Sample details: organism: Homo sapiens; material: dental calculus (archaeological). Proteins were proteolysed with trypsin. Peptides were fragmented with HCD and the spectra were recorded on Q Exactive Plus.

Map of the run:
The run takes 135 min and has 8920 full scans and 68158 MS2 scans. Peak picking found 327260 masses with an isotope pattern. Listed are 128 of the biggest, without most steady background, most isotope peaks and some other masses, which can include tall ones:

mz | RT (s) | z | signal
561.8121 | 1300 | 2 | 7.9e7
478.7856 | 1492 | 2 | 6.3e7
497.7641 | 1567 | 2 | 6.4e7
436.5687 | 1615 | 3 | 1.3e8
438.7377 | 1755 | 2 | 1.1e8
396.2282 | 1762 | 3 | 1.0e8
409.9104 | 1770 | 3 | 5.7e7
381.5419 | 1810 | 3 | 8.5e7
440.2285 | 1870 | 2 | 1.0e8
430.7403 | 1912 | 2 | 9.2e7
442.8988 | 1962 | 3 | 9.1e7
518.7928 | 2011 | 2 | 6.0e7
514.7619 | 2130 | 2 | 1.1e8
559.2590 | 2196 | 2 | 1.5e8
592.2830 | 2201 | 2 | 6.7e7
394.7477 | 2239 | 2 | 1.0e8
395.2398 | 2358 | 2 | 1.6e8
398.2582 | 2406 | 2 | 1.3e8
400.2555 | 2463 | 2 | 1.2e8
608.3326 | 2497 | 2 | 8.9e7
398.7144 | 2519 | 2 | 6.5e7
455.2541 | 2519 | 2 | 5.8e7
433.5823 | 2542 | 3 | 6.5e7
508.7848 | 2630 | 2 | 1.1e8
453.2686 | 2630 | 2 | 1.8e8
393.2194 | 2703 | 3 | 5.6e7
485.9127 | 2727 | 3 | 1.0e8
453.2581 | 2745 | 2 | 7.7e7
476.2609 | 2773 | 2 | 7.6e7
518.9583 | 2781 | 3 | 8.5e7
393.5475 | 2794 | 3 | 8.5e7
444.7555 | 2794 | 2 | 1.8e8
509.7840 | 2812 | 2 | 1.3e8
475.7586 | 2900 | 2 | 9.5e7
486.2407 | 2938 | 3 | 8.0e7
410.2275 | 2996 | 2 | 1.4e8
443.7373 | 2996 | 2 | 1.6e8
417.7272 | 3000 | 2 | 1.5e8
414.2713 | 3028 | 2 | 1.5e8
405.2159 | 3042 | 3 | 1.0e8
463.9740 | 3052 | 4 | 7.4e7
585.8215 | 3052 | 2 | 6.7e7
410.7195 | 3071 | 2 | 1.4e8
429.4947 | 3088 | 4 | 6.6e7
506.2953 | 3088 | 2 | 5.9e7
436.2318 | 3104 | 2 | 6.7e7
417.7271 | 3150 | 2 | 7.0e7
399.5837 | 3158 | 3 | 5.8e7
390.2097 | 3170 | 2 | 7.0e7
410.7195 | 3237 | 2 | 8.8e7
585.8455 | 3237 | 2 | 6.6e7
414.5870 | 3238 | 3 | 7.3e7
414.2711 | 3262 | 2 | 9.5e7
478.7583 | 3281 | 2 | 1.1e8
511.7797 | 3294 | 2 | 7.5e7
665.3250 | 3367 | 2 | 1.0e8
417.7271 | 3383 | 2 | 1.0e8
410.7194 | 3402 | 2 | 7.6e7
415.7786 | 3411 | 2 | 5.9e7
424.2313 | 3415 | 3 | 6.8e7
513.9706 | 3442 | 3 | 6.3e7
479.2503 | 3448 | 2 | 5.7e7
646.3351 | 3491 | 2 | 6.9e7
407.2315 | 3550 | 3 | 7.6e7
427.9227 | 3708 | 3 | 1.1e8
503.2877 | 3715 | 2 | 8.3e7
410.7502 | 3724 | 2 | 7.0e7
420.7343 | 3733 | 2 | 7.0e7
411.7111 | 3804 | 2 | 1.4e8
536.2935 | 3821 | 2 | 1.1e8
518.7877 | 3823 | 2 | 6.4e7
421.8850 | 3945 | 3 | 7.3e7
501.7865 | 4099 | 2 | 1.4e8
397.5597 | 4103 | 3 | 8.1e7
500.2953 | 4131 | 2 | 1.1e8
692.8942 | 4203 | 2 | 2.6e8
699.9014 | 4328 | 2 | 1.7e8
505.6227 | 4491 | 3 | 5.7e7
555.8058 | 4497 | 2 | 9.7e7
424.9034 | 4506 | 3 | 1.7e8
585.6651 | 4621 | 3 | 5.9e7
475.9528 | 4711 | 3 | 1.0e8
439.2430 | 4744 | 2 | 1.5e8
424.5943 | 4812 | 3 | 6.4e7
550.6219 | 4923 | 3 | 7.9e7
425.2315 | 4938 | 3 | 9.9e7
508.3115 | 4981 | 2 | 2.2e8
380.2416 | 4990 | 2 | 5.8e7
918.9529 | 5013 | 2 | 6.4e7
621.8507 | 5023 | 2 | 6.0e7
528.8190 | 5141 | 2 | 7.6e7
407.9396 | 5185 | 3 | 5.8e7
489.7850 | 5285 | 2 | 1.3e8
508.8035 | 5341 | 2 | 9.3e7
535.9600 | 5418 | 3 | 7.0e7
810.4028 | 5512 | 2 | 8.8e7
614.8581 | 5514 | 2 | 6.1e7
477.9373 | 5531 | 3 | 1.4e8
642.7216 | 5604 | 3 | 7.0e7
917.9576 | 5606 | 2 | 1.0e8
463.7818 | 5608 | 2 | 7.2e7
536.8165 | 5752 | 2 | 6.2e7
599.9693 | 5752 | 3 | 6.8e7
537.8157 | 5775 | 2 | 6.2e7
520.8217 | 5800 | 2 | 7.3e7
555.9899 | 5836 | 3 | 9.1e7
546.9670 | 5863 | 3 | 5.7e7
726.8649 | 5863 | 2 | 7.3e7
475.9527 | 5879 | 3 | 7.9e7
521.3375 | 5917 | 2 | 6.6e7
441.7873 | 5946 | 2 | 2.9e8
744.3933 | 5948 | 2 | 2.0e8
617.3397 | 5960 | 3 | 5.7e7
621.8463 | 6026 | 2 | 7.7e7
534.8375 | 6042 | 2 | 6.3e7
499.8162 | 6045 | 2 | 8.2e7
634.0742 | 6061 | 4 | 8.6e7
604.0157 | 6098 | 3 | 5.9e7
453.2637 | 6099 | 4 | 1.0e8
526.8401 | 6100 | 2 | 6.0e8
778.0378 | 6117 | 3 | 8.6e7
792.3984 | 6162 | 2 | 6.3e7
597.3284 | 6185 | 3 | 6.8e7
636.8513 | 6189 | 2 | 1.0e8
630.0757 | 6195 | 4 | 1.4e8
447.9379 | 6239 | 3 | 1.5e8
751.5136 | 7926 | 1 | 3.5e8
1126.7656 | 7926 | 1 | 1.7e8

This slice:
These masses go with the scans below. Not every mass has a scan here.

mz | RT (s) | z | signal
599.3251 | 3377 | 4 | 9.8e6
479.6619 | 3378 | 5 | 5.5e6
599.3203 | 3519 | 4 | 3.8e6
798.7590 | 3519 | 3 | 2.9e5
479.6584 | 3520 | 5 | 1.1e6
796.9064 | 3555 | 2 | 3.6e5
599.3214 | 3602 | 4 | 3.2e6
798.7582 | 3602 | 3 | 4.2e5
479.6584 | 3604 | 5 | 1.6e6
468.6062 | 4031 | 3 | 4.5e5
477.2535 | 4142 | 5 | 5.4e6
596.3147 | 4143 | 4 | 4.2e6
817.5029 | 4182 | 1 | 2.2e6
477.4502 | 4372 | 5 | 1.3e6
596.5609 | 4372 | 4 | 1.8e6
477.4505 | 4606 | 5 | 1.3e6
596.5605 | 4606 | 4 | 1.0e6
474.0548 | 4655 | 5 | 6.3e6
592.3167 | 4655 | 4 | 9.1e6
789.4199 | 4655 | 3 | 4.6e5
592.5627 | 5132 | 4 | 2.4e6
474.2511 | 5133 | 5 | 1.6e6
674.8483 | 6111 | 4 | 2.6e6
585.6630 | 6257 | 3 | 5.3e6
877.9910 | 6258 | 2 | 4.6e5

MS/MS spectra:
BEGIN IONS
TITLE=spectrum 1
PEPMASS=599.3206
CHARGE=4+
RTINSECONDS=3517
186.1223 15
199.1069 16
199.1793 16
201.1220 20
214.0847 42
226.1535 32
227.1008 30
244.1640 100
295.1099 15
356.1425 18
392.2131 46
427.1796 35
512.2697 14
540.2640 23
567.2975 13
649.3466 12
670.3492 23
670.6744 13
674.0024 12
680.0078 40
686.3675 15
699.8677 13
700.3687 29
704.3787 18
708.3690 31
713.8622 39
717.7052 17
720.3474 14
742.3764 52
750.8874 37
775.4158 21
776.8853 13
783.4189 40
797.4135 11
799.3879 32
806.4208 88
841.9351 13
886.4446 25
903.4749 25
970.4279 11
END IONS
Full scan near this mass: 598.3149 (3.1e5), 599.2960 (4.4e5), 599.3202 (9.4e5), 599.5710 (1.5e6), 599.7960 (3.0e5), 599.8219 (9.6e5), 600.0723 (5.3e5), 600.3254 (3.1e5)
Peak annotations:
ion	m/z
y(2)	244.1640
y(6)	686.3675
y(7)	783.4189
y(7)++	392.2131
b(6)	670.3492
b(7)	799.3879
b(11)++	649.3466
b(12)++	713.8622
b(13)++	742.3764
b(14)++	806.4208
b(18)+++	680.0078
b(19)+++	717.7052
y(2)-H2O	226.1535
b(14)-H2O++	797.4135
GK internal	186.1223
PE-CO internal	199.1069
PE internal	227.1008
PEQ[+0.9840] internal	356.1425
PEQ[+0.9840]A internal	427.1796
PEQ[+0.9840]AI internal	540.2640
Peptide: ERAIAEEITRQEGKPEQ[+0.9840]AIPK
Match confidence: fairly high, 85%

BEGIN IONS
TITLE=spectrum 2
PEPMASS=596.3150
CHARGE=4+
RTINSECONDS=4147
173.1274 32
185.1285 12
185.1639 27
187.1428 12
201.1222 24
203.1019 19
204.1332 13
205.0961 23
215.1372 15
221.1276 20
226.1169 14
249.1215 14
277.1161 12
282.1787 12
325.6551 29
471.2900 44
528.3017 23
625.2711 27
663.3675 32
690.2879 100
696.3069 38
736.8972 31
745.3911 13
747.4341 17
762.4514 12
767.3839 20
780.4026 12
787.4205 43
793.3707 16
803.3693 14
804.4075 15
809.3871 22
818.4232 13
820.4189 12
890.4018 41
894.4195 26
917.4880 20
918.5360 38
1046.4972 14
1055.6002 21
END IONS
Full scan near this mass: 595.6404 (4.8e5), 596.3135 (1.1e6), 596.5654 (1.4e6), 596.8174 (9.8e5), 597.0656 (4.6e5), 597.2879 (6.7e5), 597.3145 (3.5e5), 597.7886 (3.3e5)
Peak annotations:
ion	m/z
y(5)	471.2900
y(7)	762.4514
y(9)	918.5360
y(10)	1055.6002
y(10)++	528.3017
y(13)++	663.3675
y(14)++	736.8972
y(15)++	787.4205
b(5)	625.2711
b(6)	696.3069
b(7)	809.3871
b(7)-CH4SO	745.3911
PGA internal	226.1169
Peptide: GRYM[+15.9949]TALTFGNVHGVYKPGAVK
Match confidence: fairly high, 90%
Probable second peptide in the scan: FGVSIPDEDSK, charge 2, m/z 597.29; its peaks: b(2) 205.0961, y(6) 690.2879, y(7) 803.3693, y(8) 890.4018, y(10) 1046.4972

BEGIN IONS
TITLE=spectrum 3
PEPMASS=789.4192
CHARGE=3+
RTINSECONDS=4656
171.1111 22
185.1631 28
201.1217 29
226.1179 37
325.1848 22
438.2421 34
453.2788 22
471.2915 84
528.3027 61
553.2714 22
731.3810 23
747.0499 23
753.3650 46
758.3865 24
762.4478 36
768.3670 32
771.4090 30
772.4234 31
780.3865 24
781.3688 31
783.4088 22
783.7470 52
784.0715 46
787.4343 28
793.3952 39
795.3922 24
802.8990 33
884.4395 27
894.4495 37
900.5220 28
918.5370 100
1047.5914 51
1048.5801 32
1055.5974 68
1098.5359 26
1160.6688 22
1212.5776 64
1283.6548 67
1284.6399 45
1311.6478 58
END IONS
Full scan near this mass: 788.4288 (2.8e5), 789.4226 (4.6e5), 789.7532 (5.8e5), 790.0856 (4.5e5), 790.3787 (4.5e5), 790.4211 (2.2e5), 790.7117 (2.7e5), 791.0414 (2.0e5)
Relative to scan 2, the neutral mass is about 16.00 Da lighter. Recurring here: scan 2's y(5), y(7), y(9), y(10) and y(10)++. Moved by the same mass: that scan's b(7) to 793.3952.
Peak annotations:
ion	m/z
y(5)	471.2915
y(7)	762.4478
y(9)	918.5370
y(10)	1055.5974
y(10)++	528.3027
b(7)	793.3952
b(8)	894.4495
b(10)	1098.5359
b(11)	1212.5776
b(12)	1311.6478
b(14)++	753.3650
b(15)++	802.8990
b(16)++	884.4395
a(12)	1283.6548
precursor-H2O+++	783.4088
precursor-NH3+++	783.7470
AV internal	171.1111
PGA internal	226.1179
PGAV internal	325.1848
Peptide: GRYMTALTFGNVHGVYKPGAVK
Match confidence: fairly high, 90%

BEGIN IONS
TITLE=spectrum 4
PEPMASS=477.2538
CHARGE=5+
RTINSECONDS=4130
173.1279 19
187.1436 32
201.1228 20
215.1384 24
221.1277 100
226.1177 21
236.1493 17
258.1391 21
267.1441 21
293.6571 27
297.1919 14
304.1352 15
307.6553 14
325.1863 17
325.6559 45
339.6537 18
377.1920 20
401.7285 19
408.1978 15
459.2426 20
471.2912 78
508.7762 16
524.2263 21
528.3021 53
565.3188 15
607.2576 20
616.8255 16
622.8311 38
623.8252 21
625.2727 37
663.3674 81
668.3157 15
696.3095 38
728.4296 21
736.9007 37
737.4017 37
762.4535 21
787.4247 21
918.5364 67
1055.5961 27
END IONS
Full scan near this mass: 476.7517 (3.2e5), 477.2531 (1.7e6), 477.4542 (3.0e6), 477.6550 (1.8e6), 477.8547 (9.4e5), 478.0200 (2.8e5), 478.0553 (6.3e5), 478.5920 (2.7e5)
Same neutral mass as scan 2, at another charge and at about the same time. Shared peaks include scan 2's y(5), y(7), y(9), y(10), y(10)++, y(13)++, y(14)++ and y(15)++.
Peak annotations:
ion	m/z
y(5)	471.2912
y(5)++	236.1493
y(7)	762.4535
y(9)	918.5364
y(10)	1055.5961
y(10)++	528.3021
y(13)++	663.3674
y(14)++	736.9007
y(15)++	787.4247
b(3)	377.1920
b(4)	524.2263
b(5)	625.2727
b(6)	696.3095
b(5)-H2O	607.2576
b(5)-H2O++	304.1352
b(6)-H2O++	339.6537
a(6)	668.3157
LT-CO internal	187.1436
LT internal	215.1384
PGA internal	226.1177
PGAV internal	325.1863
GNVH internal	408.1978
y(14)++ isotope	737.4017
Peptide: GRYM[+15.9949]TALTFGNVHGVYKPGAVK
Match confidence: high, 99%

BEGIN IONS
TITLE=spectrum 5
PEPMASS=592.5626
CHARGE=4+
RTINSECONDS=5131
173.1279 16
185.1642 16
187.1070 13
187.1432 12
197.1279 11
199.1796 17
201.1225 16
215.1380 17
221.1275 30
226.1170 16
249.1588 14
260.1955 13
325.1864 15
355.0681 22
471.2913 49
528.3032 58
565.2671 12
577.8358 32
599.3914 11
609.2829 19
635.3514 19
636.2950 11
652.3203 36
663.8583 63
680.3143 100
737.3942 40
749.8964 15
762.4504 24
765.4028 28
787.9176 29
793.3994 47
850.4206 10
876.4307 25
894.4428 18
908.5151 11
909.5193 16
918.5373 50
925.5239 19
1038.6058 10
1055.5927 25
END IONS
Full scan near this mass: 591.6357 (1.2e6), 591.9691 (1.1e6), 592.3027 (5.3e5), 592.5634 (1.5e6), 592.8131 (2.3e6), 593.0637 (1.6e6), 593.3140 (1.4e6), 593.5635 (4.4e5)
Compared with scan 3, this peptide measures about 0.99 Da heavier. The peaks in common include scan 3's b(7), b(8), y(5), y(7), y(9), y(10) and y(10)++.
Peak annotations:
ion	m/z
y(5)	471.2913
y(6)	599.3914
y(7)	762.4504
y(9)	918.5373
y(10)	1055.5927
y(10)++	528.3032
y(11)++	577.8358
y(12)++	635.3514
y(13)++	663.8583
y(14)++	737.3942
y(15)++	787.9176
b(5)	609.2829
b(6)	680.3143
b(7)	793.3994
b(8)	894.4428
b(8)-H2O	876.4307
a(6)	652.3203
a(7)	765.4028
LT-CO internal	187.1432
LT-H2O internal	197.1279
LT internal	215.1380
PGA internal	226.1170
PGAV internal	325.1864
Peptide: GRYMTALTFGN[+0.9840]VHGVYKPGAVK
Match confidence: high, 98%

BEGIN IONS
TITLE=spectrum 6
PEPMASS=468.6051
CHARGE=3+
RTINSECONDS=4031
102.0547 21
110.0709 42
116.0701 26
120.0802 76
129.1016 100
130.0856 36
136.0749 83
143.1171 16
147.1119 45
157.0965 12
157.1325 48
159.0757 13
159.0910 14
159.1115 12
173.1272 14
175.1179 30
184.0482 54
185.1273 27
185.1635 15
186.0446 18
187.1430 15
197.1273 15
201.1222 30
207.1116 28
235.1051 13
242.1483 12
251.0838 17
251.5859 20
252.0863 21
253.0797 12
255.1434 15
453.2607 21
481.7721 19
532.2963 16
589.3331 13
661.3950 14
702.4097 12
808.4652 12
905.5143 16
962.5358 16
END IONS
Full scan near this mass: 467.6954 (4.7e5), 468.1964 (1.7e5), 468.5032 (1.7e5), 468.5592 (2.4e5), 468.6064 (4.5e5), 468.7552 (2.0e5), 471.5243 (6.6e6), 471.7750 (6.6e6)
Peak annotations:
ion	m/z
y(1)	147.1119
y(6)	661.3950
y(7)	808.4652
y(8)	905.5143
y(8)++	453.2607
y(9)	962.5358
y(9)++	481.7721
y(10)++	532.2963
b(2)	185.1273
b(3)	242.1483
y(1)-H2O	129.1016
y(1)-NH3	130.0856
a(2)	157.1325
F immonium	120.0802
Peptide: LAGVTGPFTVRASK
Match confidence: high, 99%

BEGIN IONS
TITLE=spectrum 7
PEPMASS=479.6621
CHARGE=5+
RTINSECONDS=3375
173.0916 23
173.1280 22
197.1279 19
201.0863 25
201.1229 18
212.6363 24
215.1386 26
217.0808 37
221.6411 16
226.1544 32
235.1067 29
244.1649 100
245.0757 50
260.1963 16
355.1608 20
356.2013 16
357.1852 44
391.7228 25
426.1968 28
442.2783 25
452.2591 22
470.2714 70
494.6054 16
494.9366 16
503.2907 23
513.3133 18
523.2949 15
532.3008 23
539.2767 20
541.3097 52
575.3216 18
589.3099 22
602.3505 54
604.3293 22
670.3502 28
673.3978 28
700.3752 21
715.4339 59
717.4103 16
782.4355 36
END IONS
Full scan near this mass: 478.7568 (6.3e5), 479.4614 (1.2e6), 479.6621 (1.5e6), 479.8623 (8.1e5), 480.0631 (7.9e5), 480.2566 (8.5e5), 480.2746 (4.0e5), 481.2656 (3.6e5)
Peak annotations:
ion	m/z
y(2)	244.1649
y(7)	782.4355
y(7)++	391.7228
y(13)+++	494.6054
y(14)+++	532.3008
b(3)	357.1852
b(4)	470.2714
b(5)	541.3097
b(6)	670.3502
y(2)-H2O	226.1544
b(4)-H2O	452.2591
b(5)-H2O	523.2949
a(4)	442.2783
a(5)	513.3133
AE-CO internal	173.0916
IT-H2O internal	197.1279
AE internal	201.0863
IT internal	215.1386
PEQ internal	355.1608
PEQA internal	426.1968
y(13)+++ isotope	494.9366
Peptide: ERAIAEEITRQEGKPEQAIPK as its M+1 isotope
Match confidence: fairly high, 90%

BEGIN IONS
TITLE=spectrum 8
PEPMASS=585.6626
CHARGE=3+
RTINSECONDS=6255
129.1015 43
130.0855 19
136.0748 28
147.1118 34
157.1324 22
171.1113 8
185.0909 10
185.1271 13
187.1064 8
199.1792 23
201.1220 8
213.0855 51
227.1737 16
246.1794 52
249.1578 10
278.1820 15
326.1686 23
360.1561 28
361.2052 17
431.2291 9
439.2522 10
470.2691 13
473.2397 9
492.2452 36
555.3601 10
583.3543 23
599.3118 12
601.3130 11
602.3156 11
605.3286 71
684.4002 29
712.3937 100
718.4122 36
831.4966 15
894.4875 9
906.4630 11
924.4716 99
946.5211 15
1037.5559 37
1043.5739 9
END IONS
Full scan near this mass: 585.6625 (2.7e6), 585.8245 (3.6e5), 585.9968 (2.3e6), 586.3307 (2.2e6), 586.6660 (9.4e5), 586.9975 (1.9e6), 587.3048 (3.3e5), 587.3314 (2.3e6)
Peak annotations:
ion	m/z
y(1)	147.1118
y(2)	246.1794
y(3)	361.2052
y(4)	492.2452
y(5)	605.3286
y(6)	718.4122
y(7)	831.4966
y(8)	946.5211
y(9)	1043.5739
b(2)	185.1271
b(4)	470.2691
b(5)	583.3543
b(6)	712.3937
b(8)	924.4716
b(9)	1037.5559
y(1)-H2O	129.1015
y(1)-NH3	130.0855
b(8)-H2O	906.4630
a(2)	157.1324
a(5)	555.3601
a(6)	684.4002
PD-CO internal	185.0909
LI-CO internal	199.1792
PD internal	213.0855
LI internal	227.1737
PDL internal	326.1686
IMD internal	360.1561
PDLI internal	439.2522
IIMD internal	473.2397
Peptide: LARELEPDLIIMDVK
Match confidence: high, 99%

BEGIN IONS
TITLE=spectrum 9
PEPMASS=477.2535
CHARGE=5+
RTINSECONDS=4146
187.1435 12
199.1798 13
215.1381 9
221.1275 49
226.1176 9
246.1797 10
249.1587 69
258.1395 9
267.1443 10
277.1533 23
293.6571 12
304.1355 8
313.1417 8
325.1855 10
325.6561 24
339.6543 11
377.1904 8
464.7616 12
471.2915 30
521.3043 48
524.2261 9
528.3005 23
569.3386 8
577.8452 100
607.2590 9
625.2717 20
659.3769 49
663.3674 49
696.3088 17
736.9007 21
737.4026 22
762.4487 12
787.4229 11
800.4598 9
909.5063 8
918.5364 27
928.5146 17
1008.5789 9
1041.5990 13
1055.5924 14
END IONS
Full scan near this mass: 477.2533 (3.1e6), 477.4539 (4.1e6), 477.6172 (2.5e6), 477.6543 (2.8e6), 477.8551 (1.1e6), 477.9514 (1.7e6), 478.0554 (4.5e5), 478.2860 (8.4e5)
Same neutral mass as scan 2, in a different charge state and at about the same time. Shared peaks include scan 2's y(5), y(7), y(9), y(10), y(10)++, y(13)++, y(14)++ and y(15)++.
Peak annotations:
ion	m/z
y(2)	246.1797
y(5)	471.2915
y(7)	762.4487
y(9)	918.5364
y(10)	1055.5924
y(10)++	528.3005
y(13)++	663.3674
y(14)++	736.9007
y(15)++	787.4229
b(3)	377.1904
b(4)	524.2261
b(5)	625.2717
b(5)++	313.1417
b(6)	696.3088
b(5)-H2O	607.2590
b(5)-H2O++	304.1355
b(6)-H2O++	339.6543
LT-CO internal	187.1435
LT internal	215.1381
PGA internal	226.1176
PGAV internal	325.1855
y(14)++ isotope	737.4026
Peptide: GRYM[+15.9949]TALTFGNVHGVYKPGAVK
Match confidence: high, 99%

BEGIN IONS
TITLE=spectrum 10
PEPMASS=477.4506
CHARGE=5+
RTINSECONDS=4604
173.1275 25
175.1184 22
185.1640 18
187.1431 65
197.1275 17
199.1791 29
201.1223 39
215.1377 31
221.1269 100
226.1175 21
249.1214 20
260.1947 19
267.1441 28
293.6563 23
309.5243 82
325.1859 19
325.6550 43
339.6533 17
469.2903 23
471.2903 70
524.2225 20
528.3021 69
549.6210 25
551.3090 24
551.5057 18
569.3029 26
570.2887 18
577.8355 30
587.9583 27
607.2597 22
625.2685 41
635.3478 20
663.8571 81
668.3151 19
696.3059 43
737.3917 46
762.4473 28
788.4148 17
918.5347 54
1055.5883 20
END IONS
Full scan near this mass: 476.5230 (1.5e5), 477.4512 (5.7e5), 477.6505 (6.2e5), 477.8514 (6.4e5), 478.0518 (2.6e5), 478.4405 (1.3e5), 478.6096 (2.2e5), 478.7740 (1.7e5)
Against scan 4, the neutral mass is about 0.98 Da heavier. The peaks in common include that scan's b(4), b(5), b(6), y(5), y(7), y(9), y(10) and y(10)++. Moved by the same mass, divided by the ion's charge: that scan's y(13)++ to 663.8571, y(14)++ to 737.3917.
Peak annotations:
ion	m/z
y(5)	471.2903
y(7)	762.4473
y(9)	918.5347
y(10)	1055.5883
y(10)++	528.3021
y(11)++	577.8355
y(12)++	635.3478
y(13)++	663.8571
y(14)++	737.3917
b(4)	524.2225
b(5)	625.2685
b(6)	696.3059
b(5)-H2O	607.2597
b(6)-H2O++	339.6533
a(6)	668.3151
LT-CO internal	187.1431
LT-H2O internal	197.1275
LT internal	215.1377
TF-CO internal	221.1269
PGA internal	226.1175
TF internal	249.1214
PGAV internal	325.1859
Peptide: GRYM[+15.9949]TALTFGN[+0.9840]VHGVYKPGAVK
Match confidence: high, 98%

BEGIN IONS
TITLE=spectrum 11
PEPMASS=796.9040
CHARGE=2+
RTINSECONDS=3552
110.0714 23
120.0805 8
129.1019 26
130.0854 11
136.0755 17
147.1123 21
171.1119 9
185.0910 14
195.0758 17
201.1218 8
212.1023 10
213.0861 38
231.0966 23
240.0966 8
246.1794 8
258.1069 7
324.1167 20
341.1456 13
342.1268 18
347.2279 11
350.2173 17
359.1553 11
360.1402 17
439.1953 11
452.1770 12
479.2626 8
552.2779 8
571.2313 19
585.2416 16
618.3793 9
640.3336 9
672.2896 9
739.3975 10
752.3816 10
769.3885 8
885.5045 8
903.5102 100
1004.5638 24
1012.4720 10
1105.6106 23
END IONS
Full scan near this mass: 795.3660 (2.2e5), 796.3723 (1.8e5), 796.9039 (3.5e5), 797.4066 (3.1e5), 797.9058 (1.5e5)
Peak annotations:
ion	m/z
y(1)	147.1123
y(2)	246.1794
y(3)	347.2279
y(6)	618.3793
y(9)	903.5102
y(10)	1004.5638
y(11)	1105.6106
b(2)	231.0966
b(3)	360.1402
y(1)-H2O	129.1019
y(1)-NH3	130.0854
y(9)-H2O	885.5045
b(2)-H2O	213.0861
b(3)-H2O	342.1268
b(5)-H2O	571.2313
PS internal	185.0910
TV internal	201.1218
EQ-H2O internal	240.0966
EQ internal	258.1069
TEQ-H2O internal	341.1456
TEQ internal	359.1553
Peptide: [+42.0106]-STEQTTPSTGTLTVK
Match confidence: high, 99%

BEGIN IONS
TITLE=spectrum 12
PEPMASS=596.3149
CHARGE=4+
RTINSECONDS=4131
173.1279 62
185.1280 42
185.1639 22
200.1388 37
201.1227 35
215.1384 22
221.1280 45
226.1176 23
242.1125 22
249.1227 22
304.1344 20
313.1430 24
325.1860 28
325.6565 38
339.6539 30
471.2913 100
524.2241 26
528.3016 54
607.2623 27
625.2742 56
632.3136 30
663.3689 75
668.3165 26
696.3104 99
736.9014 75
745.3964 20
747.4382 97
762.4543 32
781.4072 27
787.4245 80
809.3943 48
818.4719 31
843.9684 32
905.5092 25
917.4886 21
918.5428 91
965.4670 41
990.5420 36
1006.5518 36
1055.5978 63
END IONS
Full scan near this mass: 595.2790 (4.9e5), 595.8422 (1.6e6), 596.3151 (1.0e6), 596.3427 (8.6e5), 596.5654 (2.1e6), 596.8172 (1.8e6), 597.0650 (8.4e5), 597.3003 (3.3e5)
The same precursor as scan 2 and at about the same time. Recurring here: that scan's y(5), y(7), y(9), y(10), y(10)++, y(13)++, y(14)++ and y(15)++.
Peak annotations:
ion	m/z
y(5)	471.2913
y(7)	762.4543
y(9)	918.5428
y(10)	1055.5978
y(10)++	528.3016
y(13)++	663.3689
y(14)++	736.9014
y(15)++	787.4245
y(16)++	843.9684
b(4)	524.2241
b(5)	625.2742
b(5)++	313.1430
b(6)	696.3104
b(7)	809.3943
b(5)-H2O	607.2623
b(5)-H2O++	304.1344
b(6)-CH4SO	632.3136
b(6)-H2O++	339.6539
b(7)-CH4SO	745.3964
a(6)	668.3165
AL internal	185.1280
LT internal	215.1384
TF-CO internal	221.1280
PGA internal	226.1176
TF internal	249.1227
PGAV internal	325.1860
Peptide: GRYM[+15.9949]TALTFGNVHGVYKPGAVK
Match confidence: fairly high, 90%

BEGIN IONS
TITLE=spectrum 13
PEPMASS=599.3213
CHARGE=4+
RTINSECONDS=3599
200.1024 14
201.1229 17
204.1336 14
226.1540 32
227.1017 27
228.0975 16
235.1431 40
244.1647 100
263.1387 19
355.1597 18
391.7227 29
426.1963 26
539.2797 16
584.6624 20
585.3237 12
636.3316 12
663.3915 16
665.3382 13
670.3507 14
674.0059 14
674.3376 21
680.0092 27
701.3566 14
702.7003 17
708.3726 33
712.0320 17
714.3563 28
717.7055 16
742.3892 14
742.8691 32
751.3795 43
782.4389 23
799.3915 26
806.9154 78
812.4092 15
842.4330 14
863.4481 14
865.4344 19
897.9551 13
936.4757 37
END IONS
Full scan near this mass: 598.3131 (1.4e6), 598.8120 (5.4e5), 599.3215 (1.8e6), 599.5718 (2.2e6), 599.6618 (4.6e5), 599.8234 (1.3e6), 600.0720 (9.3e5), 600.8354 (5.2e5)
Same precursor as scan 1. A modification may sit on another residue here, which would move the fragments between the two sites. The peaks in common include scan 1's b(6), b(7), b(18)+++, b(19)+++ and y(2).
Peak annotations:
ion	m/z
y(2)	244.1647
y(7)	782.4389
y(7)++	391.7227
b(6)	670.3507
b(7)	799.3915
b(12)++	714.3563
b(13)++	742.8691
b(14)++	806.9154
b(18)+++	680.0092
b(19)+++	717.7055
y(2)-H2O	226.1540
PEQ internal	355.1597
PEQA internal	426.1963
PEQAI internal	539.2797
PEQAIP internal	636.3316
Peptide: ERAIAEEITRQ[+0.9840]EGKPEQAIPK
Match confidence: fairly high, 85%

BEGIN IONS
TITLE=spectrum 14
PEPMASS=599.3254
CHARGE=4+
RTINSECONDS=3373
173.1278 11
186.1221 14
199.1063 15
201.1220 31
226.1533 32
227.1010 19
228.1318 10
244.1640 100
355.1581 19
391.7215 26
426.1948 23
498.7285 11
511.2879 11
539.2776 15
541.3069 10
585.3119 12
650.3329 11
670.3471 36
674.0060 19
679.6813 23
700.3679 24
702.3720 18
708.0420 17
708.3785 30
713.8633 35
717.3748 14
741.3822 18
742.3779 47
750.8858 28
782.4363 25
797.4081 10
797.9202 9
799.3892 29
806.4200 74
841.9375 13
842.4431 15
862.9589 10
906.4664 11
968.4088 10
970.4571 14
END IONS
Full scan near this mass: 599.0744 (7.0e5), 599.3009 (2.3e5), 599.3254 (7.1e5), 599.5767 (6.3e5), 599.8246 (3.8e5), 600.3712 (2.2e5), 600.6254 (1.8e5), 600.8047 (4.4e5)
Peak annotations:
ion	m/z
y(2)	244.1640
y(7)	782.4363
y(7)++	391.7215
b(5)	541.3069
b(6)	670.3471
b(7)	799.3892
b(10)++	585.3119
b(12)++	713.8633
b(13)++	742.3779
b(14)++	806.4200
b(18)+++	679.6813
b(19)+++	717.3748
y(2)-H2O	226.1533
b(14)-H2O++	797.4081
GK internal	186.1221
PE-CO internal	199.1063
PE internal	227.1010
PEQ internal	355.1581
PEQA internal	426.1948
PEQAI internal	539.2776
Peptide: ERAIAEEITRQEGKPEQAIPK as its M+1 isotope
Match confidence: fairly high, 90%

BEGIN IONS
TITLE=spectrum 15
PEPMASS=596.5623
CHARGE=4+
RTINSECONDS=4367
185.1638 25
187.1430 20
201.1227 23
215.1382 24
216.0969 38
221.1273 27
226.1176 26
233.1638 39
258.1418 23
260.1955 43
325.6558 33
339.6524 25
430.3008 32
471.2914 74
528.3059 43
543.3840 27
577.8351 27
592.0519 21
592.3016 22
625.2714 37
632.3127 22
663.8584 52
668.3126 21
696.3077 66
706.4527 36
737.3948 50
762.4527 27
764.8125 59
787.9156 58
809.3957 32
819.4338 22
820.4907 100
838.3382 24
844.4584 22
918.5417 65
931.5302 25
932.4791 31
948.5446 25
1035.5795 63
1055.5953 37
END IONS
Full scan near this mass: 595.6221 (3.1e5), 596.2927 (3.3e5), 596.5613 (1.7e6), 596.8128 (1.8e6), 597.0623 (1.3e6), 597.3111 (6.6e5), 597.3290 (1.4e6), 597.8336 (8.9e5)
Same neutral mass as scan 10, in a different charge state, but 4 min earlier. The peaks in common include scan 10's y(5), y(7), y(9), y(10), y(10)++, y(11)++, y(13)++ and y(14)++.
Peak annotations:
ion	m/z
y(5)	471.2914
y(7)	762.4527
y(9)	918.5417
y(10)	1055.5953
y(10)++	528.3059
y(11)++	577.8351
y(13)++	663.8584
y(14)++	737.3948
y(15)++	787.9156
y(16)++	844.4584
b(5)	625.2714
b(6)	696.3077
b(7)	809.3957
b(6)-CH4SO	632.3127
b(6)-H2O++	339.6524
a(6)	668.3126
precursor-H2O++++	592.0519
precursor-NH3++++	592.3016
LT-CO internal	187.1430
LT internal	215.1382
PGA internal	226.1176
Peptide: GRYM[+15.9949]TALTFGN[+0.9840]VHGVYKPGAVK
Match confidence: fairly high, 85%

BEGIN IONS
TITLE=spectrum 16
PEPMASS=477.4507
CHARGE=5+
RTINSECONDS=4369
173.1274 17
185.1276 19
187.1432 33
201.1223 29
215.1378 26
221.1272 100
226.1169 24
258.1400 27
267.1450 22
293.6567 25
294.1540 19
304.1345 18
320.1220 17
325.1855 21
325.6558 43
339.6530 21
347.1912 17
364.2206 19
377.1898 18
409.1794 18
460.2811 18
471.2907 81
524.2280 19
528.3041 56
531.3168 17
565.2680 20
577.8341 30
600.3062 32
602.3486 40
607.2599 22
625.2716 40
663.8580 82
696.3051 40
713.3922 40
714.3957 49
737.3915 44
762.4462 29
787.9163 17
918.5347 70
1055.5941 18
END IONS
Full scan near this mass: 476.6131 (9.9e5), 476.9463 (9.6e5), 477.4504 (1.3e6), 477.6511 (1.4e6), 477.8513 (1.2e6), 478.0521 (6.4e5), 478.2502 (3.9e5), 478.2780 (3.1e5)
The same precursor as scan 10, but 4 min earlier. Recurring here: scan 10's y(5), y(7), y(9), y(10), y(10)++, y(11)++, y(13)++ and y(14)++.
Peak annotations:
ion	m/z
y(5)	471.2907
y(7)	762.4462
y(9)	918.5347
y(10)	1055.5941
y(10)++	528.3041
y(11)++	577.8341
y(13)++	663.8580
y(14)++	737.3915
y(15)++	787.9163
b(3)	377.1898
b(4)	524.2280
b(5)	625.2716
b(6)	696.3051
b(5)-H2O	607.2599
b(5)-H2O++	304.1345
b(6)-H2O++	339.6530
AL internal	185.1276
LT-CO internal	187.1432
LT internal	215.1378
PGA internal	226.1169
VHG internal	294.1540
FGN[+0.9840] internal	320.1220
PGAV internal	325.1855
GN[+0.9840]VH internal	409.1794
Peptide: GRYM[+15.9949]TALTFGN[+0.9840]VHGVYKPGAVK
Match confidence: fairly high, 95%

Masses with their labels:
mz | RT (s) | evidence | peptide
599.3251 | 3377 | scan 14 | ERAIAEEITRQEGKPEQAIPK as its M+1 isotope
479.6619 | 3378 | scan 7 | ERAIAEEITRQEGKPEQAIPK as its M+1 isotope
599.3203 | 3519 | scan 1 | ERAIAEEITRQEGKPEQ[+0.9840]AIPK
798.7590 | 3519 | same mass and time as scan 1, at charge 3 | ERAIAEEITRQEGKPEQ[+0.9840]AIPK
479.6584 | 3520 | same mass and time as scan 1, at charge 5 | ERAIAEEITRQEGKPEQ[+0.9840]AIPK
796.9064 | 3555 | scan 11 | [+42.0106]-STEQTTPSTGTLTVK
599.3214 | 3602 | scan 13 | ERAIAEEITRQ[+0.9840]EGKPEQAIPK
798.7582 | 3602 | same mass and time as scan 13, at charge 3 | ERAIAEEITRQ[+0.9840]EGKPEQAIPK
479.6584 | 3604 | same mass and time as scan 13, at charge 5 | ERAIAEEITRQ[+0.9840]EGKPEQAIPK
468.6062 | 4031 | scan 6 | LAGVTGPFTVRASK
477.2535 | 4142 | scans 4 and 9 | GRYM[+15.9949]TALTFGNVHGVYKPGAVK
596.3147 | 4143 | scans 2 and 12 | GRYM[+15.9949]TALTFGNVHGVYKPGAVK
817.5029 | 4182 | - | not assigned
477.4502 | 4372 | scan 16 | GRYM[+15.9949]TALTFGN[+0.9840]VHGVYKPGAVK
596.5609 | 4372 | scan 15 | GRYM[+15.9949]TALTFGN[+0.9840]VHGVYKPGAVK
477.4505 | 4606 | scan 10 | GRYM[+15.9949]TALTFGN[+0.9840]VHGVYKPGAVK
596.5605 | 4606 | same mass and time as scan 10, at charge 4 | GRYM[+15.9949]TALTFGN[+0.9840]VHGVYKPGAVK
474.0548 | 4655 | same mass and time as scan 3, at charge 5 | GRYMTALTFGNVHGVYKPGAVK
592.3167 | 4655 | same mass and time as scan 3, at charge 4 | GRYMTALTFGNVHGVYKPGAVK
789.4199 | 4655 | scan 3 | GRYMTALTFGNVHGVYKPGAVK
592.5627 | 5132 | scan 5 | GRYMTALTFGN[+0.9840]VHGVYKPGAVK
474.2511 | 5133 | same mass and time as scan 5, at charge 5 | GRYMTALTFGN[+0.9840]VHGVYKPGAVK
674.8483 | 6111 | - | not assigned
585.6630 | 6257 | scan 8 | LARELEPDLIIMDVK
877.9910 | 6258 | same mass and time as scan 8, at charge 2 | LARELEPDLIIMDVK